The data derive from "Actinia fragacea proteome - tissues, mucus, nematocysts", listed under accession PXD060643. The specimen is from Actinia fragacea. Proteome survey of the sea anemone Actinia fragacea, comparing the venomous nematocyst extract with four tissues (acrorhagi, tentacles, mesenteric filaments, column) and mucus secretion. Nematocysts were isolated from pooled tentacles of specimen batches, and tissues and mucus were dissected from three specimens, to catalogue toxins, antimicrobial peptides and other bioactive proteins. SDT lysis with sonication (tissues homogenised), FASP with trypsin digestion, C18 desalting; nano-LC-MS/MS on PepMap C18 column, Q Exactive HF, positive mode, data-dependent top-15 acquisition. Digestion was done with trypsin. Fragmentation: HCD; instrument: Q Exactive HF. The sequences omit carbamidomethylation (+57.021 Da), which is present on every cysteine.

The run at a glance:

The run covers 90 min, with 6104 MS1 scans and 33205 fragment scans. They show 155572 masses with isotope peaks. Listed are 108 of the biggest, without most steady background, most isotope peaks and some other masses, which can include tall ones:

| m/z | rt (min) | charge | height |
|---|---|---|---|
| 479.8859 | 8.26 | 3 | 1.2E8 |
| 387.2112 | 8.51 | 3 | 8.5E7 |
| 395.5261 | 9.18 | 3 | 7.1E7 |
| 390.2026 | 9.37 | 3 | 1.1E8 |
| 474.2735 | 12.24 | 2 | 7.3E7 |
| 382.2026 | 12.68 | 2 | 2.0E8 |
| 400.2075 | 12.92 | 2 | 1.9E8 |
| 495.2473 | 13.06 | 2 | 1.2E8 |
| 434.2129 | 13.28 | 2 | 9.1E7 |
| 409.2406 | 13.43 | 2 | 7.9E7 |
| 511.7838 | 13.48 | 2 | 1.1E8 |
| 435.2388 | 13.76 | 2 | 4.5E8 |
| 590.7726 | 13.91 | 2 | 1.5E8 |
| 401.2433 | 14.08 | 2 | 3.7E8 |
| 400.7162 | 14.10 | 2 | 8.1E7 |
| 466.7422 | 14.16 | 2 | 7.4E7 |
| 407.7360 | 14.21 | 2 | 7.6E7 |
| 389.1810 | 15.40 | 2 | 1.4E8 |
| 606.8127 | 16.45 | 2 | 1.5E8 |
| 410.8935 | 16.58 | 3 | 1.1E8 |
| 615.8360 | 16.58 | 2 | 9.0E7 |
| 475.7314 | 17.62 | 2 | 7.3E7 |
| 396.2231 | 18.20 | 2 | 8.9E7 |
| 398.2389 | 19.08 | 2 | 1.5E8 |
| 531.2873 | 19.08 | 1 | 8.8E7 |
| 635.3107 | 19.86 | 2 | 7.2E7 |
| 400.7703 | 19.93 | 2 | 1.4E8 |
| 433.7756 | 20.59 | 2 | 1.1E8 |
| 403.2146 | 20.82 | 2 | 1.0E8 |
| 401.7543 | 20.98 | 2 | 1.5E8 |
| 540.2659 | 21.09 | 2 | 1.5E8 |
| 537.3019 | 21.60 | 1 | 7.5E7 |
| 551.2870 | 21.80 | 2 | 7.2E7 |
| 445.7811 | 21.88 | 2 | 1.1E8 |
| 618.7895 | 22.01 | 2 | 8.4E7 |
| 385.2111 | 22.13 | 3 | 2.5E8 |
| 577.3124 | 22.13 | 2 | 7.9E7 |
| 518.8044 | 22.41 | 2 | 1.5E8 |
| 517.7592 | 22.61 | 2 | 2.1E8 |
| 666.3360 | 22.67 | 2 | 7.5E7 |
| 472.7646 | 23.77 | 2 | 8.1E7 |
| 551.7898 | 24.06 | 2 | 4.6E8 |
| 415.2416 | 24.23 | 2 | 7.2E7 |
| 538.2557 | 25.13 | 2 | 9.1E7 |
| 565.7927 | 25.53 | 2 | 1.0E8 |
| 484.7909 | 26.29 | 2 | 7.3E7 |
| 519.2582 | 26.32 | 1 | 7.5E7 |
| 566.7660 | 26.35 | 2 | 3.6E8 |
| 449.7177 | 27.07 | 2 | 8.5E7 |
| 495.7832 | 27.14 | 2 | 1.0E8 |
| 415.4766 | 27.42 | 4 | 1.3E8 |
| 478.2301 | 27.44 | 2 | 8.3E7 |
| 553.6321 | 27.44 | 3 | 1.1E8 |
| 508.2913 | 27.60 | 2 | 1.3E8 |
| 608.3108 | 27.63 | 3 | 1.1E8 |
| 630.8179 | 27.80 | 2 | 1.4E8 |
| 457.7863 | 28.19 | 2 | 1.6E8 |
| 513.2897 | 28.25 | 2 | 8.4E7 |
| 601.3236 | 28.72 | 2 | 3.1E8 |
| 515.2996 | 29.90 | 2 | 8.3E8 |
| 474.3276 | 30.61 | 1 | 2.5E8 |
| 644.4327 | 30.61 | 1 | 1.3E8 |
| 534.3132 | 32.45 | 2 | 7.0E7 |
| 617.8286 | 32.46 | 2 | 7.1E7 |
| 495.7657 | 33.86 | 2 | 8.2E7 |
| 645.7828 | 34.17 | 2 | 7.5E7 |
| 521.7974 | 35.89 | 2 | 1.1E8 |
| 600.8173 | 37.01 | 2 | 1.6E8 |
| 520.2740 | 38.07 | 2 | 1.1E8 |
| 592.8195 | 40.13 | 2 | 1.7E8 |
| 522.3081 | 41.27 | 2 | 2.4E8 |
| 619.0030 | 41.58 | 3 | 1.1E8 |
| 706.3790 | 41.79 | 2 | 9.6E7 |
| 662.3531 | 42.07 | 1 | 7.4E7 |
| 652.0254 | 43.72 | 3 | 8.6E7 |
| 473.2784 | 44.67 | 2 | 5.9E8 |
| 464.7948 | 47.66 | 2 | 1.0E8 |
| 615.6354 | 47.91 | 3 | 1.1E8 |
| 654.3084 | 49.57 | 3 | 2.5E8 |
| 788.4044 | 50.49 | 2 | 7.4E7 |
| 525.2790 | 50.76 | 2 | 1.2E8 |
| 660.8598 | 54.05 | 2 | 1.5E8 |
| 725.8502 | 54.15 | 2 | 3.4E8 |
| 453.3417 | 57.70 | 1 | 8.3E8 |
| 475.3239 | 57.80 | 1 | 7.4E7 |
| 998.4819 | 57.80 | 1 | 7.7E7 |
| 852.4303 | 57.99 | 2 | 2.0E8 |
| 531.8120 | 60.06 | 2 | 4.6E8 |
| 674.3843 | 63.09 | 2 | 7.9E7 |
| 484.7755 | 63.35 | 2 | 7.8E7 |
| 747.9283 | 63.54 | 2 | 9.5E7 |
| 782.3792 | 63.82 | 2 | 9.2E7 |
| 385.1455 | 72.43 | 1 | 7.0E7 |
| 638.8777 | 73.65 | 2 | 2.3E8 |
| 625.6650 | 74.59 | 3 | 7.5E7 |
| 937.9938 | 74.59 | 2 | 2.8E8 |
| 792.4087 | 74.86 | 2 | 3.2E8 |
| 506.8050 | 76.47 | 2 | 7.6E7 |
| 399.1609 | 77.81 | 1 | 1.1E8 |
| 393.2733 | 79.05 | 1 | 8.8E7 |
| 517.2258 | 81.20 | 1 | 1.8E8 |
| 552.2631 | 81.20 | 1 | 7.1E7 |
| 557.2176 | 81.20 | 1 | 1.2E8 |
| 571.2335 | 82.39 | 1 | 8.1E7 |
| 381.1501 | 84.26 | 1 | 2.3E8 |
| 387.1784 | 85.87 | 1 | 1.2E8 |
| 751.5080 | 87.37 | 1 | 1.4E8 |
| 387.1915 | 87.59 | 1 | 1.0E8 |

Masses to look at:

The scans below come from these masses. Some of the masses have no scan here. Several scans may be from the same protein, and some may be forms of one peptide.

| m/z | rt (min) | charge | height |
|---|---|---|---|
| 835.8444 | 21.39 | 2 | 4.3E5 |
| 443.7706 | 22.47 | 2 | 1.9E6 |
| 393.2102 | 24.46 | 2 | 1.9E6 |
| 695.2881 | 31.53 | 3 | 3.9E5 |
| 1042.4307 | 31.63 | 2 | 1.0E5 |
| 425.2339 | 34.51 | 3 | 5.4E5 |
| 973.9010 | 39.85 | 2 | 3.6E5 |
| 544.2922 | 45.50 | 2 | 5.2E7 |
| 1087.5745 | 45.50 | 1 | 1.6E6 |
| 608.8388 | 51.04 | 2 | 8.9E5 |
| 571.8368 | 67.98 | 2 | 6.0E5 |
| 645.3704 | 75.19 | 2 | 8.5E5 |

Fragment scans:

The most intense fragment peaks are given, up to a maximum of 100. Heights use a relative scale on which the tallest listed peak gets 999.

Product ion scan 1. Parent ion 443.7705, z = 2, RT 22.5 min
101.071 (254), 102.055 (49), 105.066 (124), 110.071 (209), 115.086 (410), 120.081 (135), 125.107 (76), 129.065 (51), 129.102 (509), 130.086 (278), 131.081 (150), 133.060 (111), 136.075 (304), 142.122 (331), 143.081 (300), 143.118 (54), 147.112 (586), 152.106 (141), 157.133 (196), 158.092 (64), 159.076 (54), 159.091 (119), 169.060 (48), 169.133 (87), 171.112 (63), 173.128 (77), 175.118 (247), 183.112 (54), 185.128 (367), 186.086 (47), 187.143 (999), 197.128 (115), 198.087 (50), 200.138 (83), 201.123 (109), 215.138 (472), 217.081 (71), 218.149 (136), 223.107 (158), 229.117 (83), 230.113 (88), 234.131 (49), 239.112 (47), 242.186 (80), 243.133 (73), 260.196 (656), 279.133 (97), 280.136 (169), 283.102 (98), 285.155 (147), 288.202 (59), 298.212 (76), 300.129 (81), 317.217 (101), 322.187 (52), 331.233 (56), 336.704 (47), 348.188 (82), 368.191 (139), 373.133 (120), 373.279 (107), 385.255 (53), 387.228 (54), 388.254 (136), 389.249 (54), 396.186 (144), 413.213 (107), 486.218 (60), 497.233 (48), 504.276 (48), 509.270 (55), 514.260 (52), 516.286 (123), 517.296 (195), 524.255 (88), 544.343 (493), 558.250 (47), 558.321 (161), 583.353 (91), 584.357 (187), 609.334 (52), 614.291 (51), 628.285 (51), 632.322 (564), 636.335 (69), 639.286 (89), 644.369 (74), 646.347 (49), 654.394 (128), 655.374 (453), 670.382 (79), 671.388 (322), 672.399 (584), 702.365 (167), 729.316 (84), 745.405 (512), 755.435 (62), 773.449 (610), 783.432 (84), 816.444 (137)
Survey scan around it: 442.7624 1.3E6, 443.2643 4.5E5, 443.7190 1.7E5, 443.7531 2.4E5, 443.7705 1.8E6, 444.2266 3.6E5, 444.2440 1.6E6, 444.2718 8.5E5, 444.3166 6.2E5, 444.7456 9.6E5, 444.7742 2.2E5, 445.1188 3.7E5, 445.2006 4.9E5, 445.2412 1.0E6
Fragment ions: 147.112: y1+ +K, 260.196: y2+ +L, 373.279: y3+ +L, 544.343: y5+ +GN, 672.399: y6+ +Q, 336.704: y6++, 773.449: y7+ +T, 387.228: y7++, 215.138: b2+ +LT, 514.260: b5+ +QGN, 129.102: y1-H2O+, 130.086: y1-NH3+, 242.186: y2-H2O+, 655.374: y6-NH3+, 755.435: y7-H2O+, 197.128: b2-H2O+, 497.233: b5-NH3+, 609.334: b6-H2O+, 187.143: a2+, 285.155: internal GNL, 300.129: internal QGN, 413.213: internal QGNL, 101.071: immonium Q
Proposed peptides:
- LTQGNLLK (confidence 85%)
- something else (confidence 15%)
Protein: DNA sliding clamp PCNA (LOC116290834, A0A6P8HFP8, Actinia tenebrosa)

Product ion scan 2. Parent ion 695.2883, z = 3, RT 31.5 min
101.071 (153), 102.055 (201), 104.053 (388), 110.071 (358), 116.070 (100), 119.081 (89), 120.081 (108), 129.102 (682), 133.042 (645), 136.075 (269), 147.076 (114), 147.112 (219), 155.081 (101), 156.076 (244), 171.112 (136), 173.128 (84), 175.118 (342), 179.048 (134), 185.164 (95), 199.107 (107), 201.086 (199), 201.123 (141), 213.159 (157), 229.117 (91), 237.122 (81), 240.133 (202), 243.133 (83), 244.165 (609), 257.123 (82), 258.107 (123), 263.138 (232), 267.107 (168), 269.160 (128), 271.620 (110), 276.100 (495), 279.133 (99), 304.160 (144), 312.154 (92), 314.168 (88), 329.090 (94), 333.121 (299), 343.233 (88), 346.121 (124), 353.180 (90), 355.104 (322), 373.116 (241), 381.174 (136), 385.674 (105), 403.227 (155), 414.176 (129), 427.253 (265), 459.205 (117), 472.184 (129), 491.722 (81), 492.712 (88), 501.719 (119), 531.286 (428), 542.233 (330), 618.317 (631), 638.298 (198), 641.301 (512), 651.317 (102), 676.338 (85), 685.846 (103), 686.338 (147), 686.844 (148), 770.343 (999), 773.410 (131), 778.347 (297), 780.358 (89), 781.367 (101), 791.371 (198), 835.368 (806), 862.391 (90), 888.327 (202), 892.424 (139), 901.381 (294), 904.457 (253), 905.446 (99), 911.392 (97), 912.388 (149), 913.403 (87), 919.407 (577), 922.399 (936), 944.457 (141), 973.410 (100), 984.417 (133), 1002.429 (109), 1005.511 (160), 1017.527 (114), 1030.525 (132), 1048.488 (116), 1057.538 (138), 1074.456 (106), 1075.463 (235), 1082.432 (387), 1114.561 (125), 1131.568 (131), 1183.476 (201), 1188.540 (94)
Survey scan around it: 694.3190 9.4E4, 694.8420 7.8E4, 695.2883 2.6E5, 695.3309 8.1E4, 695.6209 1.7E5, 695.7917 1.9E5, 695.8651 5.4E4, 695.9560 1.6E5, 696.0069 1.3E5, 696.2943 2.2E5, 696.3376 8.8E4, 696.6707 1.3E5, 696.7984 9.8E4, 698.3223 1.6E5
Fragment ions: 175.118: y1+ +R, 304.160: y2+ +E, 403.227: y3+ +V, 531.286: y5+ +GA, 618.317: y6+ +S, 778.347: y7+ +C, 835.368: y8+ +G, 922.399: y9+ +S, 1082.432: y10+ +C, 1183.476: y11+ +T, 267.107: b2+ +HE, 414.176: b3+ +F, 542.233: b4+ +Q, 271.620: b4++, 641.301: b5+ +V, 770.343: b6+ +E, 385.674: b6++, 901.381: b7+ +M, 1002.429: b8+ +T, 501.719: b8++, 984.417: b8-H2O+, 492.712: b8-H2O++, 101.071: immonium Q, 102.055: immonium E, 104.053: immonium M, 110.071: immonium H, 120.081: immonium F, 133.042: immonium C(cam)
Proposed peptides:
- HEFQVEMTCSGCSGAVER (confidence 99%)
Protein: Copper transport protein ATOX1 (LOC116308773, A0A6P8J5W7, Actinia tenebrosa)

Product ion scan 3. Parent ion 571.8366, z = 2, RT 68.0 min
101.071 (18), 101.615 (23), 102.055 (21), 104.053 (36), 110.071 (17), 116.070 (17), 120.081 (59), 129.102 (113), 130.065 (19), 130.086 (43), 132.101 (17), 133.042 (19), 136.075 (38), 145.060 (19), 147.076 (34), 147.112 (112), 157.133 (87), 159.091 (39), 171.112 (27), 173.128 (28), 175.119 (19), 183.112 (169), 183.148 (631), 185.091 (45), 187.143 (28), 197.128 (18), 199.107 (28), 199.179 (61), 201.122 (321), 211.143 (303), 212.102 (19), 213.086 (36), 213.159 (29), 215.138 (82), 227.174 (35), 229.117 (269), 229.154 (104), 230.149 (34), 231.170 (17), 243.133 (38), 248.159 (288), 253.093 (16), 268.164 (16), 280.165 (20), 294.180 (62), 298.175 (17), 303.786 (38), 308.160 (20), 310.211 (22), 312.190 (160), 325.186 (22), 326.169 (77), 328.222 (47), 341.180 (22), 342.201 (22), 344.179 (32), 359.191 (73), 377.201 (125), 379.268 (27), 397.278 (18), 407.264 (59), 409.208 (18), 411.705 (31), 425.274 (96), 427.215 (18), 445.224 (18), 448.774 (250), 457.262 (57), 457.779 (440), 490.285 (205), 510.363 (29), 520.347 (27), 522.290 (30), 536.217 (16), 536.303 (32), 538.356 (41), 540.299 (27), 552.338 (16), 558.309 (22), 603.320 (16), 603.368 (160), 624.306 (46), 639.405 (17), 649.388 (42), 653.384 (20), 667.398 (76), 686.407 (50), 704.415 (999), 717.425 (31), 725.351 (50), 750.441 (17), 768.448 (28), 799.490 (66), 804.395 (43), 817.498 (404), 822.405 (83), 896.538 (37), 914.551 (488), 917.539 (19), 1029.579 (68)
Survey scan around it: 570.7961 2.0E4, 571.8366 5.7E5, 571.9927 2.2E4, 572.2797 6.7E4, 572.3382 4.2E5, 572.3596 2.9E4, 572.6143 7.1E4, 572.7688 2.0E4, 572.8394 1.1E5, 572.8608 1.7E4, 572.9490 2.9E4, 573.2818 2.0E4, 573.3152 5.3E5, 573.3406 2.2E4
Fragment ions: 147.112: y1+ +K, 248.159: y2+ +T, 377.201: y3+ +E, 490.285: y4+ +L, 603.368: y5+ +L, 704.415: y6+ +T, 817.498: y7+ +L, 914.551: y8+ +P, 457.779: y8++, 1029.579: y9+ +D, 229.117: b2+ +LD, 326.169: b3+ +P, 540.299: b5+ +LT, 653.384: b6+ +L, 129.102: y1-H2O+, 130.086: y1-NH3+, 230.149: y2-H2O+, 359.191: y3-H2O+, 686.407: y6-H2O+, 799.490: y7-H2O+, 896.538: y8-H2O+, 448.774: y8-H2O++, 308.160: b3-H2O+, 522.290: b5-H2O+, 201.122: a2+, 298.175: a3+, 183.148: internal PL-CO, 185.091: internal DP-CO, 187.143: internal LT-CO, 197.128: internal LT-H2O, 199.179: internal LL-CO, 211.143: internal PL, 213.086: internal DP, 215.138: internal LT, 227.174: internal LL, 243.133: internal LE, 294.180: internal PLT-H2O, 310.211: internal LTL-H2O, 312.190: internal PLT, 328.222: internal LTL, 344.179: internal LET, 425.274: internal PLTL, 427.215: internal DPLT, 457.262: internal TLLE, 538.356: internal PLTLL, 667.398: internal PLTLLE, 102.055: immonium E
Proposed peptides:
- LDPLTLLETK (confidence 99%)
Protein: Endophilin-A3-like (LOC116296801, A0A6P8HZC3, Actinia tenebrosa)

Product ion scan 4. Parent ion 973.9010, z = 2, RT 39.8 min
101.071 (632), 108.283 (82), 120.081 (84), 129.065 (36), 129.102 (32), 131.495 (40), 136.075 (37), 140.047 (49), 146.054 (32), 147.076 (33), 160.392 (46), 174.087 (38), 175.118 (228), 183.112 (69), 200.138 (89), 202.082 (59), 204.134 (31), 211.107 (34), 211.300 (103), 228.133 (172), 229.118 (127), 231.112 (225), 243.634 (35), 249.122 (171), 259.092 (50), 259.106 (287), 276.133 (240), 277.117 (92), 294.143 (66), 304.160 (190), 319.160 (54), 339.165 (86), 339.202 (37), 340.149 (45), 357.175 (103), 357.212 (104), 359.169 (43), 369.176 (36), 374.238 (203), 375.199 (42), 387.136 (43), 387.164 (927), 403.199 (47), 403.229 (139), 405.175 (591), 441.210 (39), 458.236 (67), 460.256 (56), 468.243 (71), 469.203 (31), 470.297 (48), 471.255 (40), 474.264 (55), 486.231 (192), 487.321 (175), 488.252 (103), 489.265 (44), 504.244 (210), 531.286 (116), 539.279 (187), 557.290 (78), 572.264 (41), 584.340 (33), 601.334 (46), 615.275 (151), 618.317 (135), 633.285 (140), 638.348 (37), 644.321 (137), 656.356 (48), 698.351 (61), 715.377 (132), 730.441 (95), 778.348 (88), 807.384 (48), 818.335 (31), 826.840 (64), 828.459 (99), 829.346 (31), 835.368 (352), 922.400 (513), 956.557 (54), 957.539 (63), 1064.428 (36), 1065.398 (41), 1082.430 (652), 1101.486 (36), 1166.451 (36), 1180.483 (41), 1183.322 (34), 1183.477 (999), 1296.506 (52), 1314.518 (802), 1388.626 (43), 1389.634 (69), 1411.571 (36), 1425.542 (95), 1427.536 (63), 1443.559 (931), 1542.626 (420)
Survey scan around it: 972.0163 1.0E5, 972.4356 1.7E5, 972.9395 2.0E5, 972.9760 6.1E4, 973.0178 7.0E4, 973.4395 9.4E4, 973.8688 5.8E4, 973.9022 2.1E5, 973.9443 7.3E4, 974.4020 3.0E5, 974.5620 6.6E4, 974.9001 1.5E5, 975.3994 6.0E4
Relative to scan 2, the neutral mass is about 137.06 Da lighter. Recurring here: scan 2's y3+, y5+, y6+, y7+, y8+, y9+, y10+ and y11+. Moved by the same mass: that scan's b3+ to 277.117 (b2+ here), b4+ to 405.175 (b3+ here), b5+ to 504.244 (b4+ here), b6+ to 633.285 (b5+ here).
Fragment ions: 175.118: y1+ +R, 304.160: y2+ +E, 403.229: y3+ +V, 474.264: y4+ +A, 531.286: y5+ +G, 618.317: y6+ +S, 778.348: y7+ +C, 835.368: y8+ +G, 922.400: y9+ +S, 1082.430: y10+ +C, 1183.477: y11+ +T, 1314.518: y12+ +M, 1443.559: y13+ +E, 1542.626: y14+ +V, 277.117: b2+ +EF, 405.175: b3+ +Q, 504.244: b4+ +V, 633.285: b5+ +E, 818.335: y8-NH3+, 1064.428: y10-H2O+, 1065.398: y10-NH3+, 1166.451: y11-NH3+, 1296.506: y12-H2O+, 1425.542: y13-H2O+, 826.840: y15-H2O++, 259.106: b2-H2O+, 387.164: b3-H2O+, 486.231: b4-H2O+, 615.275: b5-H2O+, 249.122: a2+, 129.065: internal GA, 200.138: internal QV-CO, 211.107: internal VE-H2O, 228.133: internal QV, 229.118: internal VE, 276.133: internal FQ, 339.165: internal QVE-H2O, 357.175: internal QVE, 375.199: internal FQV, 101.071: immonium Q, 120.081: immonium F
Proposed peptides:
- EFQVEMTCSGCSGAVER (confidence 99%)
Protein: Copper transport protein ATOX1 (LOC116308773, A0A6P8J5W7, Actinia tenebrosa)

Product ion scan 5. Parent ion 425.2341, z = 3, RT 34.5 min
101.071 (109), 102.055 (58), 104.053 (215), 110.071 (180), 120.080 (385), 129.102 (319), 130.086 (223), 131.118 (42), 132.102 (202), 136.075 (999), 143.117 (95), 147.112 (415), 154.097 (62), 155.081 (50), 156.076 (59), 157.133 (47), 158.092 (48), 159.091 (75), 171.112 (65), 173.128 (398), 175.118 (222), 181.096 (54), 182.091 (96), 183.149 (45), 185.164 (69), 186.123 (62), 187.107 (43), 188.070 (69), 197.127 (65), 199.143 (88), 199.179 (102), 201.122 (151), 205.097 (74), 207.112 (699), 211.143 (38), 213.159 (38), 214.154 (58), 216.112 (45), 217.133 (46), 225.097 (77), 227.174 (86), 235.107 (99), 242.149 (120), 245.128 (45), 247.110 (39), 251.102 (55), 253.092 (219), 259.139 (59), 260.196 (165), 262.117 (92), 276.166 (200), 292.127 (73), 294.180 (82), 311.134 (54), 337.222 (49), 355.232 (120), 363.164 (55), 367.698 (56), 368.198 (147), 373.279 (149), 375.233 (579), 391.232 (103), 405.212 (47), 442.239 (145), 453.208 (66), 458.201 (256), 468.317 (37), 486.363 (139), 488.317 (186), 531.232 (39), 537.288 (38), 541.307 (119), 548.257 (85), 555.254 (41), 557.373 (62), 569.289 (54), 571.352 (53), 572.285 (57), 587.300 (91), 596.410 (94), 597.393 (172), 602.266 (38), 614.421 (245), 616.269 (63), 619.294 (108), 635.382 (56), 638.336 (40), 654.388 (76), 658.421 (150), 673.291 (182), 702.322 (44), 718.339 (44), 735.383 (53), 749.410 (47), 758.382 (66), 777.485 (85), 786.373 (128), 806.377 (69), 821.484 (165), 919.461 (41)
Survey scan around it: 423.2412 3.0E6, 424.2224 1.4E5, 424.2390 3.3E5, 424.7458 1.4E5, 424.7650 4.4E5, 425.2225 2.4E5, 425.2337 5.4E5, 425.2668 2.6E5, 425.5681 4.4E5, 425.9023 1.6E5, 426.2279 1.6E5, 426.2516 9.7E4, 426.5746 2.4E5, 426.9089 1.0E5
Fragment ions: 175.118: y1+ +R, 276.166: y2+ +T, 375.233: y3+ +V, 488.317: y4+ +I, 658.421: y6+ +GL, 821.484: y7+ +Y, 537.288: y9++ +DH, 201.122: b2+ +SI, 453.208: b4+ +DH, 616.269: b5+ +Y, 673.291: b6+ +G, 786.373: b7+ +L, 158.092: y1-NH3+, 259.139: y2-NH3+, 173.128: a2+, 758.382: a7+, 110.071: immonium H, 136.075: immonium Y
Proposed peptides:
- SIDHYGLIVTR (confidence 99%)
Protein: Cytosolic 5'-nucleotidase 1A-like isoform X1 (LOC116304153, A0A6P8IS18, Actinia tenebrosa)

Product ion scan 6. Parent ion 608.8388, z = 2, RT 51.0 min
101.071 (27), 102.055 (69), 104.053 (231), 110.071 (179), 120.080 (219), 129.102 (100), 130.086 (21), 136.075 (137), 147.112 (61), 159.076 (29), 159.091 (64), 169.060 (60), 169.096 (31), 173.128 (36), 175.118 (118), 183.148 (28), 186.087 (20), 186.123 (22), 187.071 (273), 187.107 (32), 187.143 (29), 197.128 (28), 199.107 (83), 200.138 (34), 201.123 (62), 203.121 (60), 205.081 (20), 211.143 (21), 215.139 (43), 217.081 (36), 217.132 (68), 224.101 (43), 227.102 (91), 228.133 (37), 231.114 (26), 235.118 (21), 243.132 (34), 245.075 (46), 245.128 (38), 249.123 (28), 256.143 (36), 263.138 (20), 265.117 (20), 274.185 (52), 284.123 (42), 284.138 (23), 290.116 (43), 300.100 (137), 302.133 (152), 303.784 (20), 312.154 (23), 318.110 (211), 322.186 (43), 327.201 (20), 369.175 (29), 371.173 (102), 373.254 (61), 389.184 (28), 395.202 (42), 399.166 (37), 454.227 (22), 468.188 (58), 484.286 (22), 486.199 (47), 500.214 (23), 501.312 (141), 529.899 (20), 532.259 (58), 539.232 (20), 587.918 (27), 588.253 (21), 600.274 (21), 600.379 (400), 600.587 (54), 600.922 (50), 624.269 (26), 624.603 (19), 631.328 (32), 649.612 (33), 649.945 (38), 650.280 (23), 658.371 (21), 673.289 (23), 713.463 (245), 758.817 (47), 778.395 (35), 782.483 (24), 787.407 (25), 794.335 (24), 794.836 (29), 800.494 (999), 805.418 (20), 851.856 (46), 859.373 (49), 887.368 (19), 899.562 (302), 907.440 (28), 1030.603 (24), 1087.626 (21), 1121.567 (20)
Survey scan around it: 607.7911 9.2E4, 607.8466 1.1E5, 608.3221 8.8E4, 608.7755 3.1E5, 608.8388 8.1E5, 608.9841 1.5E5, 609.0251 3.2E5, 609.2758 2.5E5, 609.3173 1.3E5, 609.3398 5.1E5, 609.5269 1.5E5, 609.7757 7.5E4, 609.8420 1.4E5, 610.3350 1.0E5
Fragment ions: no ion series assigned
Proposed peptides: unassigned

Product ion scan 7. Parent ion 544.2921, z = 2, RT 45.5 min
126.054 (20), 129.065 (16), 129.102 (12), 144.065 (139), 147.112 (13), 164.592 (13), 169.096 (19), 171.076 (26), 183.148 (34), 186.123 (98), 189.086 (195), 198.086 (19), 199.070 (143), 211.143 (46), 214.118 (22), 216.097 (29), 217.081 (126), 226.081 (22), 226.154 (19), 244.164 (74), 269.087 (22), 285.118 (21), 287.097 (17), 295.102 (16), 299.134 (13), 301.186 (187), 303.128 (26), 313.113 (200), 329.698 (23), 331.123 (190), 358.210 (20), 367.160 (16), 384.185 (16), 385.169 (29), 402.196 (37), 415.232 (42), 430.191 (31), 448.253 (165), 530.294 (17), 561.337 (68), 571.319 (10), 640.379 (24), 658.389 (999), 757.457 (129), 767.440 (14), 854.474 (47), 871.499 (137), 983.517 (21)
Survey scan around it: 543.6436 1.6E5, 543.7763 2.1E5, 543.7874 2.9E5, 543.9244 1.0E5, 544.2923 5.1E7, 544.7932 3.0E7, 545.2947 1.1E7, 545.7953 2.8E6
Fragment ions: 147.112: y1+ +K, 658.389: y5+, 329.698: y5++, 757.457: y6+ +V, 871.499: y7+ +N, 217.081: b2+ +SE, 331.123: b3+ +N, 430.191: b4+ +V, 129.102: y1-H2O+, 854.474: y7-NH3+, 983.517: y8-NH3+, 199.070: b2-H2O+, 313.113: b3-H2O+, 189.086: a2+, 303.128: a3+, 402.196: a4+, 186.123: internal NV-CO, 214.118: internal NV
Proposed peptides:
- SENVNLRQK (confidence 90%)
Protein: Uncharacterized protein LOC116289639 (LOC116289639, A0A6P8HA47, Actinia tenebrosa)

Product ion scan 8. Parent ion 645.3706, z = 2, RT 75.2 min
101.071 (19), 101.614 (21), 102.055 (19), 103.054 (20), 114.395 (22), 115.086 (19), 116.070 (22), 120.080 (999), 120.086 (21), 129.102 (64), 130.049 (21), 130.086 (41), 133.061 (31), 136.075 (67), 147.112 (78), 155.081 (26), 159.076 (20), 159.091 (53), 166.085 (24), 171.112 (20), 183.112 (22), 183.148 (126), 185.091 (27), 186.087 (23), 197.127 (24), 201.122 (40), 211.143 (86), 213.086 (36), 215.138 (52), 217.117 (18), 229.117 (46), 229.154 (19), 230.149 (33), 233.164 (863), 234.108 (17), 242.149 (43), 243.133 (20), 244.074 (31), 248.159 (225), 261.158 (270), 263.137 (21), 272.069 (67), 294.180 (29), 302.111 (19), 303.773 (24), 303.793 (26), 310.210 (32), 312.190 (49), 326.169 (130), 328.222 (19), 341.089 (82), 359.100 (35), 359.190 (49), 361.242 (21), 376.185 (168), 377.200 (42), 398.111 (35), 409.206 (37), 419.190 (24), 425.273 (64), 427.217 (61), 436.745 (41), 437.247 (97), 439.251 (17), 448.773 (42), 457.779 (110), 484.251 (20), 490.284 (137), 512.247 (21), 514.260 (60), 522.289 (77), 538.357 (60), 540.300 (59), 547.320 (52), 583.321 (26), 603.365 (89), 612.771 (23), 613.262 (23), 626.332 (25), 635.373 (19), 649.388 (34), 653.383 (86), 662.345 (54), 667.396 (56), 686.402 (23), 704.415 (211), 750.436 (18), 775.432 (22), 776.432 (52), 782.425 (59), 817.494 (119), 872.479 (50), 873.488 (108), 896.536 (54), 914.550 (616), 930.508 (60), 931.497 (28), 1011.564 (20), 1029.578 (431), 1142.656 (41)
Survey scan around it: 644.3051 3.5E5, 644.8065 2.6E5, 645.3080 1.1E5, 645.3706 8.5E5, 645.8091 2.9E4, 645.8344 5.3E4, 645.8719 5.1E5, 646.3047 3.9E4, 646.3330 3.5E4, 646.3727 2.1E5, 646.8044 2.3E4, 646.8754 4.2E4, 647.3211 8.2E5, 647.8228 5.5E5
Compared with scan 3, this peptide measures about 147.07 Da heavier. Recurring here: that scan's y3+, y4+, y5+, y6+, y7+, y8+, y8++ and y9+. Moved by the same mass: that scan's b2+ to 376.185 (b3+ here).
Fragment ions: 147.112: y1+ +K, 248.159: y2+ +T, 377.200: y3+ +E, 490.284: y4+ +L, 603.365: y5+ +L, 704.415: y6+ +T, 817.494: y7+ +L, 914.550: y8+ +P, 457.779: y8++, 1029.578: y9+ +D, 1142.656: y10+ +L, 261.158: b2+ +FL, 376.185: b3+ +D, 129.102: y1-H2O+, 130.086: y1-NH3+, 230.149: y2-H2O+, 359.190: y3-H2O+, 686.402: y6-H2O+, 896.536: y8-H2O+, 448.773: y8-H2O++, 1011.564: y9-H2O+, 233.164: a2+, 183.148: internal PL-CO, 185.091: internal DP-CO, 197.127: internal LT-H2O, 201.122: internal LD-CO, 211.143: internal PL, 213.086: internal DP, 215.138: internal LT, 229.117: internal LD, 243.133: internal LE, 294.180: internal PLT-H2O, 310.210: internal LTL-H2O, 312.190: internal PLT, 326.169: internal LDP, 328.222: internal LTL, 425.273: internal PLTL, 427.217: internal DPLT, 439.251: internal LDPL, 538.357: internal PLTLL, 667.396: internal PLTLLE, 102.055: immonium E, 120.080: immonium F
Proposed peptides:
- FLDPLTLLETK (confidence 99%)
Protein: Endophilin-A3-like (LOC116296801, A0A6P8HZC3, Actinia tenebrosa)

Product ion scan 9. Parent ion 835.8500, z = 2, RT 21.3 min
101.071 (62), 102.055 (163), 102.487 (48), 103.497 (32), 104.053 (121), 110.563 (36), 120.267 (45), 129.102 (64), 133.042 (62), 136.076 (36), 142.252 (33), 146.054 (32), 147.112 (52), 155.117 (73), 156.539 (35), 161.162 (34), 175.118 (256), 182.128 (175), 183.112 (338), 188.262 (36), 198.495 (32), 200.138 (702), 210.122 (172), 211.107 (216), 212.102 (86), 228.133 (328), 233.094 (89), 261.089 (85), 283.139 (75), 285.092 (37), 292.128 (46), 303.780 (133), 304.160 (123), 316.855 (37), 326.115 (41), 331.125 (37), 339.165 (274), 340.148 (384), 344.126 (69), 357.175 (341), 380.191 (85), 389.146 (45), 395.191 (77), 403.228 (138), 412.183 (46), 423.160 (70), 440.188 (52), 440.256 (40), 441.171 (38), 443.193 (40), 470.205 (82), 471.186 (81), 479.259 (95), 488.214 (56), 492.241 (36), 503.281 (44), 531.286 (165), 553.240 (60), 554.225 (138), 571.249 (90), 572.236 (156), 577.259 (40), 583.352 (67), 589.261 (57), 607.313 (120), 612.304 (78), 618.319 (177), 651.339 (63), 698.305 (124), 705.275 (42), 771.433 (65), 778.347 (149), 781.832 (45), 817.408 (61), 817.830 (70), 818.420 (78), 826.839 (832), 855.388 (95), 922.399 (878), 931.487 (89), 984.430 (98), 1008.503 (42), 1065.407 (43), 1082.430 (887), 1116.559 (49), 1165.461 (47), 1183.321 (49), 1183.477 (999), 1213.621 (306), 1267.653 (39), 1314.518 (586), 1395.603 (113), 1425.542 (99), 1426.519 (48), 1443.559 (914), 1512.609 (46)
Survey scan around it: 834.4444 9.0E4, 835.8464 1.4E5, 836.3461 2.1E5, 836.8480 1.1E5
Compared with scan 4, the neutral mass is about 276.10 Da lighter. Shared peaks include scan 4's y5+, y6+, y7+, y9+, y10+, y11+, y12+ and y13+. Moved by the same mass: scan 4's b5+ to 357.175 (b3+ here).
Fragment ions: 175.118: y1+ +R, 304.160: y2+ +E, 403.228: y3+ +V, 531.286: y5+ +GA, 618.319: y6+ +S, 778.347: y7+ +C, 922.399: y9+ +SG, 1082.430: y10+ +C, 1183.477: y11+ +T, 1314.518: y12+ +M, 1443.559: y13+ +E, 228.133: b2+ +QV, 357.175: b3+ +E, 488.214: b4+ +M, 589.261: b5+ +T, 1065.407: y10-NH3+, 1165.461: y11-H2O+, 1425.542: y13-H2O+, 210.122: b2-H2O+, 211.107: b2-NH3+, 339.165: b3-H2O+, 340.148: b3-NH3+, 470.205: b4-H2O+, 471.186: b4-NH3+, 571.249: b5-H2O+, 572.236: b5-NH3+, 101.071: a1+, 200.138: a2+, 826.839: prec-H2O++, 233.094: internal MT, 261.089: internal EM, 102.055: immonium E, 104.053: immonium M, 133.042: immonium C(cam)
Proposed peptides:
- QVEMTCSGCSGAVER (confidence 99%)
Protein: Copper transport protein ATOX1 (LOC116308773, A0A6P8J5W7, Actinia tenebrosa)

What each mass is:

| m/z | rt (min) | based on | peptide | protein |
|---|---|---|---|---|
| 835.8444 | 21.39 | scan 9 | QVEMTCSGCSGAVER | Copper transport protein ATOX1 (A0A6P8J5W7) |
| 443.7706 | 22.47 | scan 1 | LTQGNLLK | DNA sliding clamp PCNA (A0A6P8HFP8) |
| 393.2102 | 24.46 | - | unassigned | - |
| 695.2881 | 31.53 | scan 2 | HEFQVEMTCSGCSGAVER | Copper transport protein ATOX1 (A0A6P8J5W7) |
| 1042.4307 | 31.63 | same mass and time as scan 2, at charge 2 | HEFQVEMTCSGCSGAVER | Copper transport protein ATOX1 (A0A6P8J5W7) |
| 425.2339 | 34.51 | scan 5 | SIDHYGLIVTR | Cytosolic 5'-nucleotidase 1A-like isoform X1 (A0A6P8IS18) |
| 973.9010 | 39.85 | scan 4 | EFQVEMTCSGCSGAVER | Copper transport protein ATOX1 (A0A6P8J5W7) |
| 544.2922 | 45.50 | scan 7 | SENVNLRQK | Uncharacterized protein LOC116289639 (A0A6P8HA47) |
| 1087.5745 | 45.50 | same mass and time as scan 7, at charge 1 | SENVNLRQK | Uncharacterized protein LOC116289639 (A0A6P8HA47) |
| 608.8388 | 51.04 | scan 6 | unassigned | - |
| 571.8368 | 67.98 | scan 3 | LDPLTLLETK | Endophilin-A3-like (A0A6P8HZC3) |
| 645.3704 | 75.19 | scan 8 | FLDPLTLLETK | Endophilin-A3-like (A0A6P8HZC3) |

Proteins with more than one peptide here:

- Scans 2, 4 and 9: 3 peptides of Copper transport protein ATOX1 (LOC116308773, A0A6P8J5W7, Actinia tenebrosa). These scans cover residues 5-22 of its 70 residues.
- Scans 3 and 8: 2 peptides of Endophilin-A3-like (LOC116296801, A0A6P8HZC3, Actinia tenebrosa). These scans cover residues 139-149 of its 352 residues.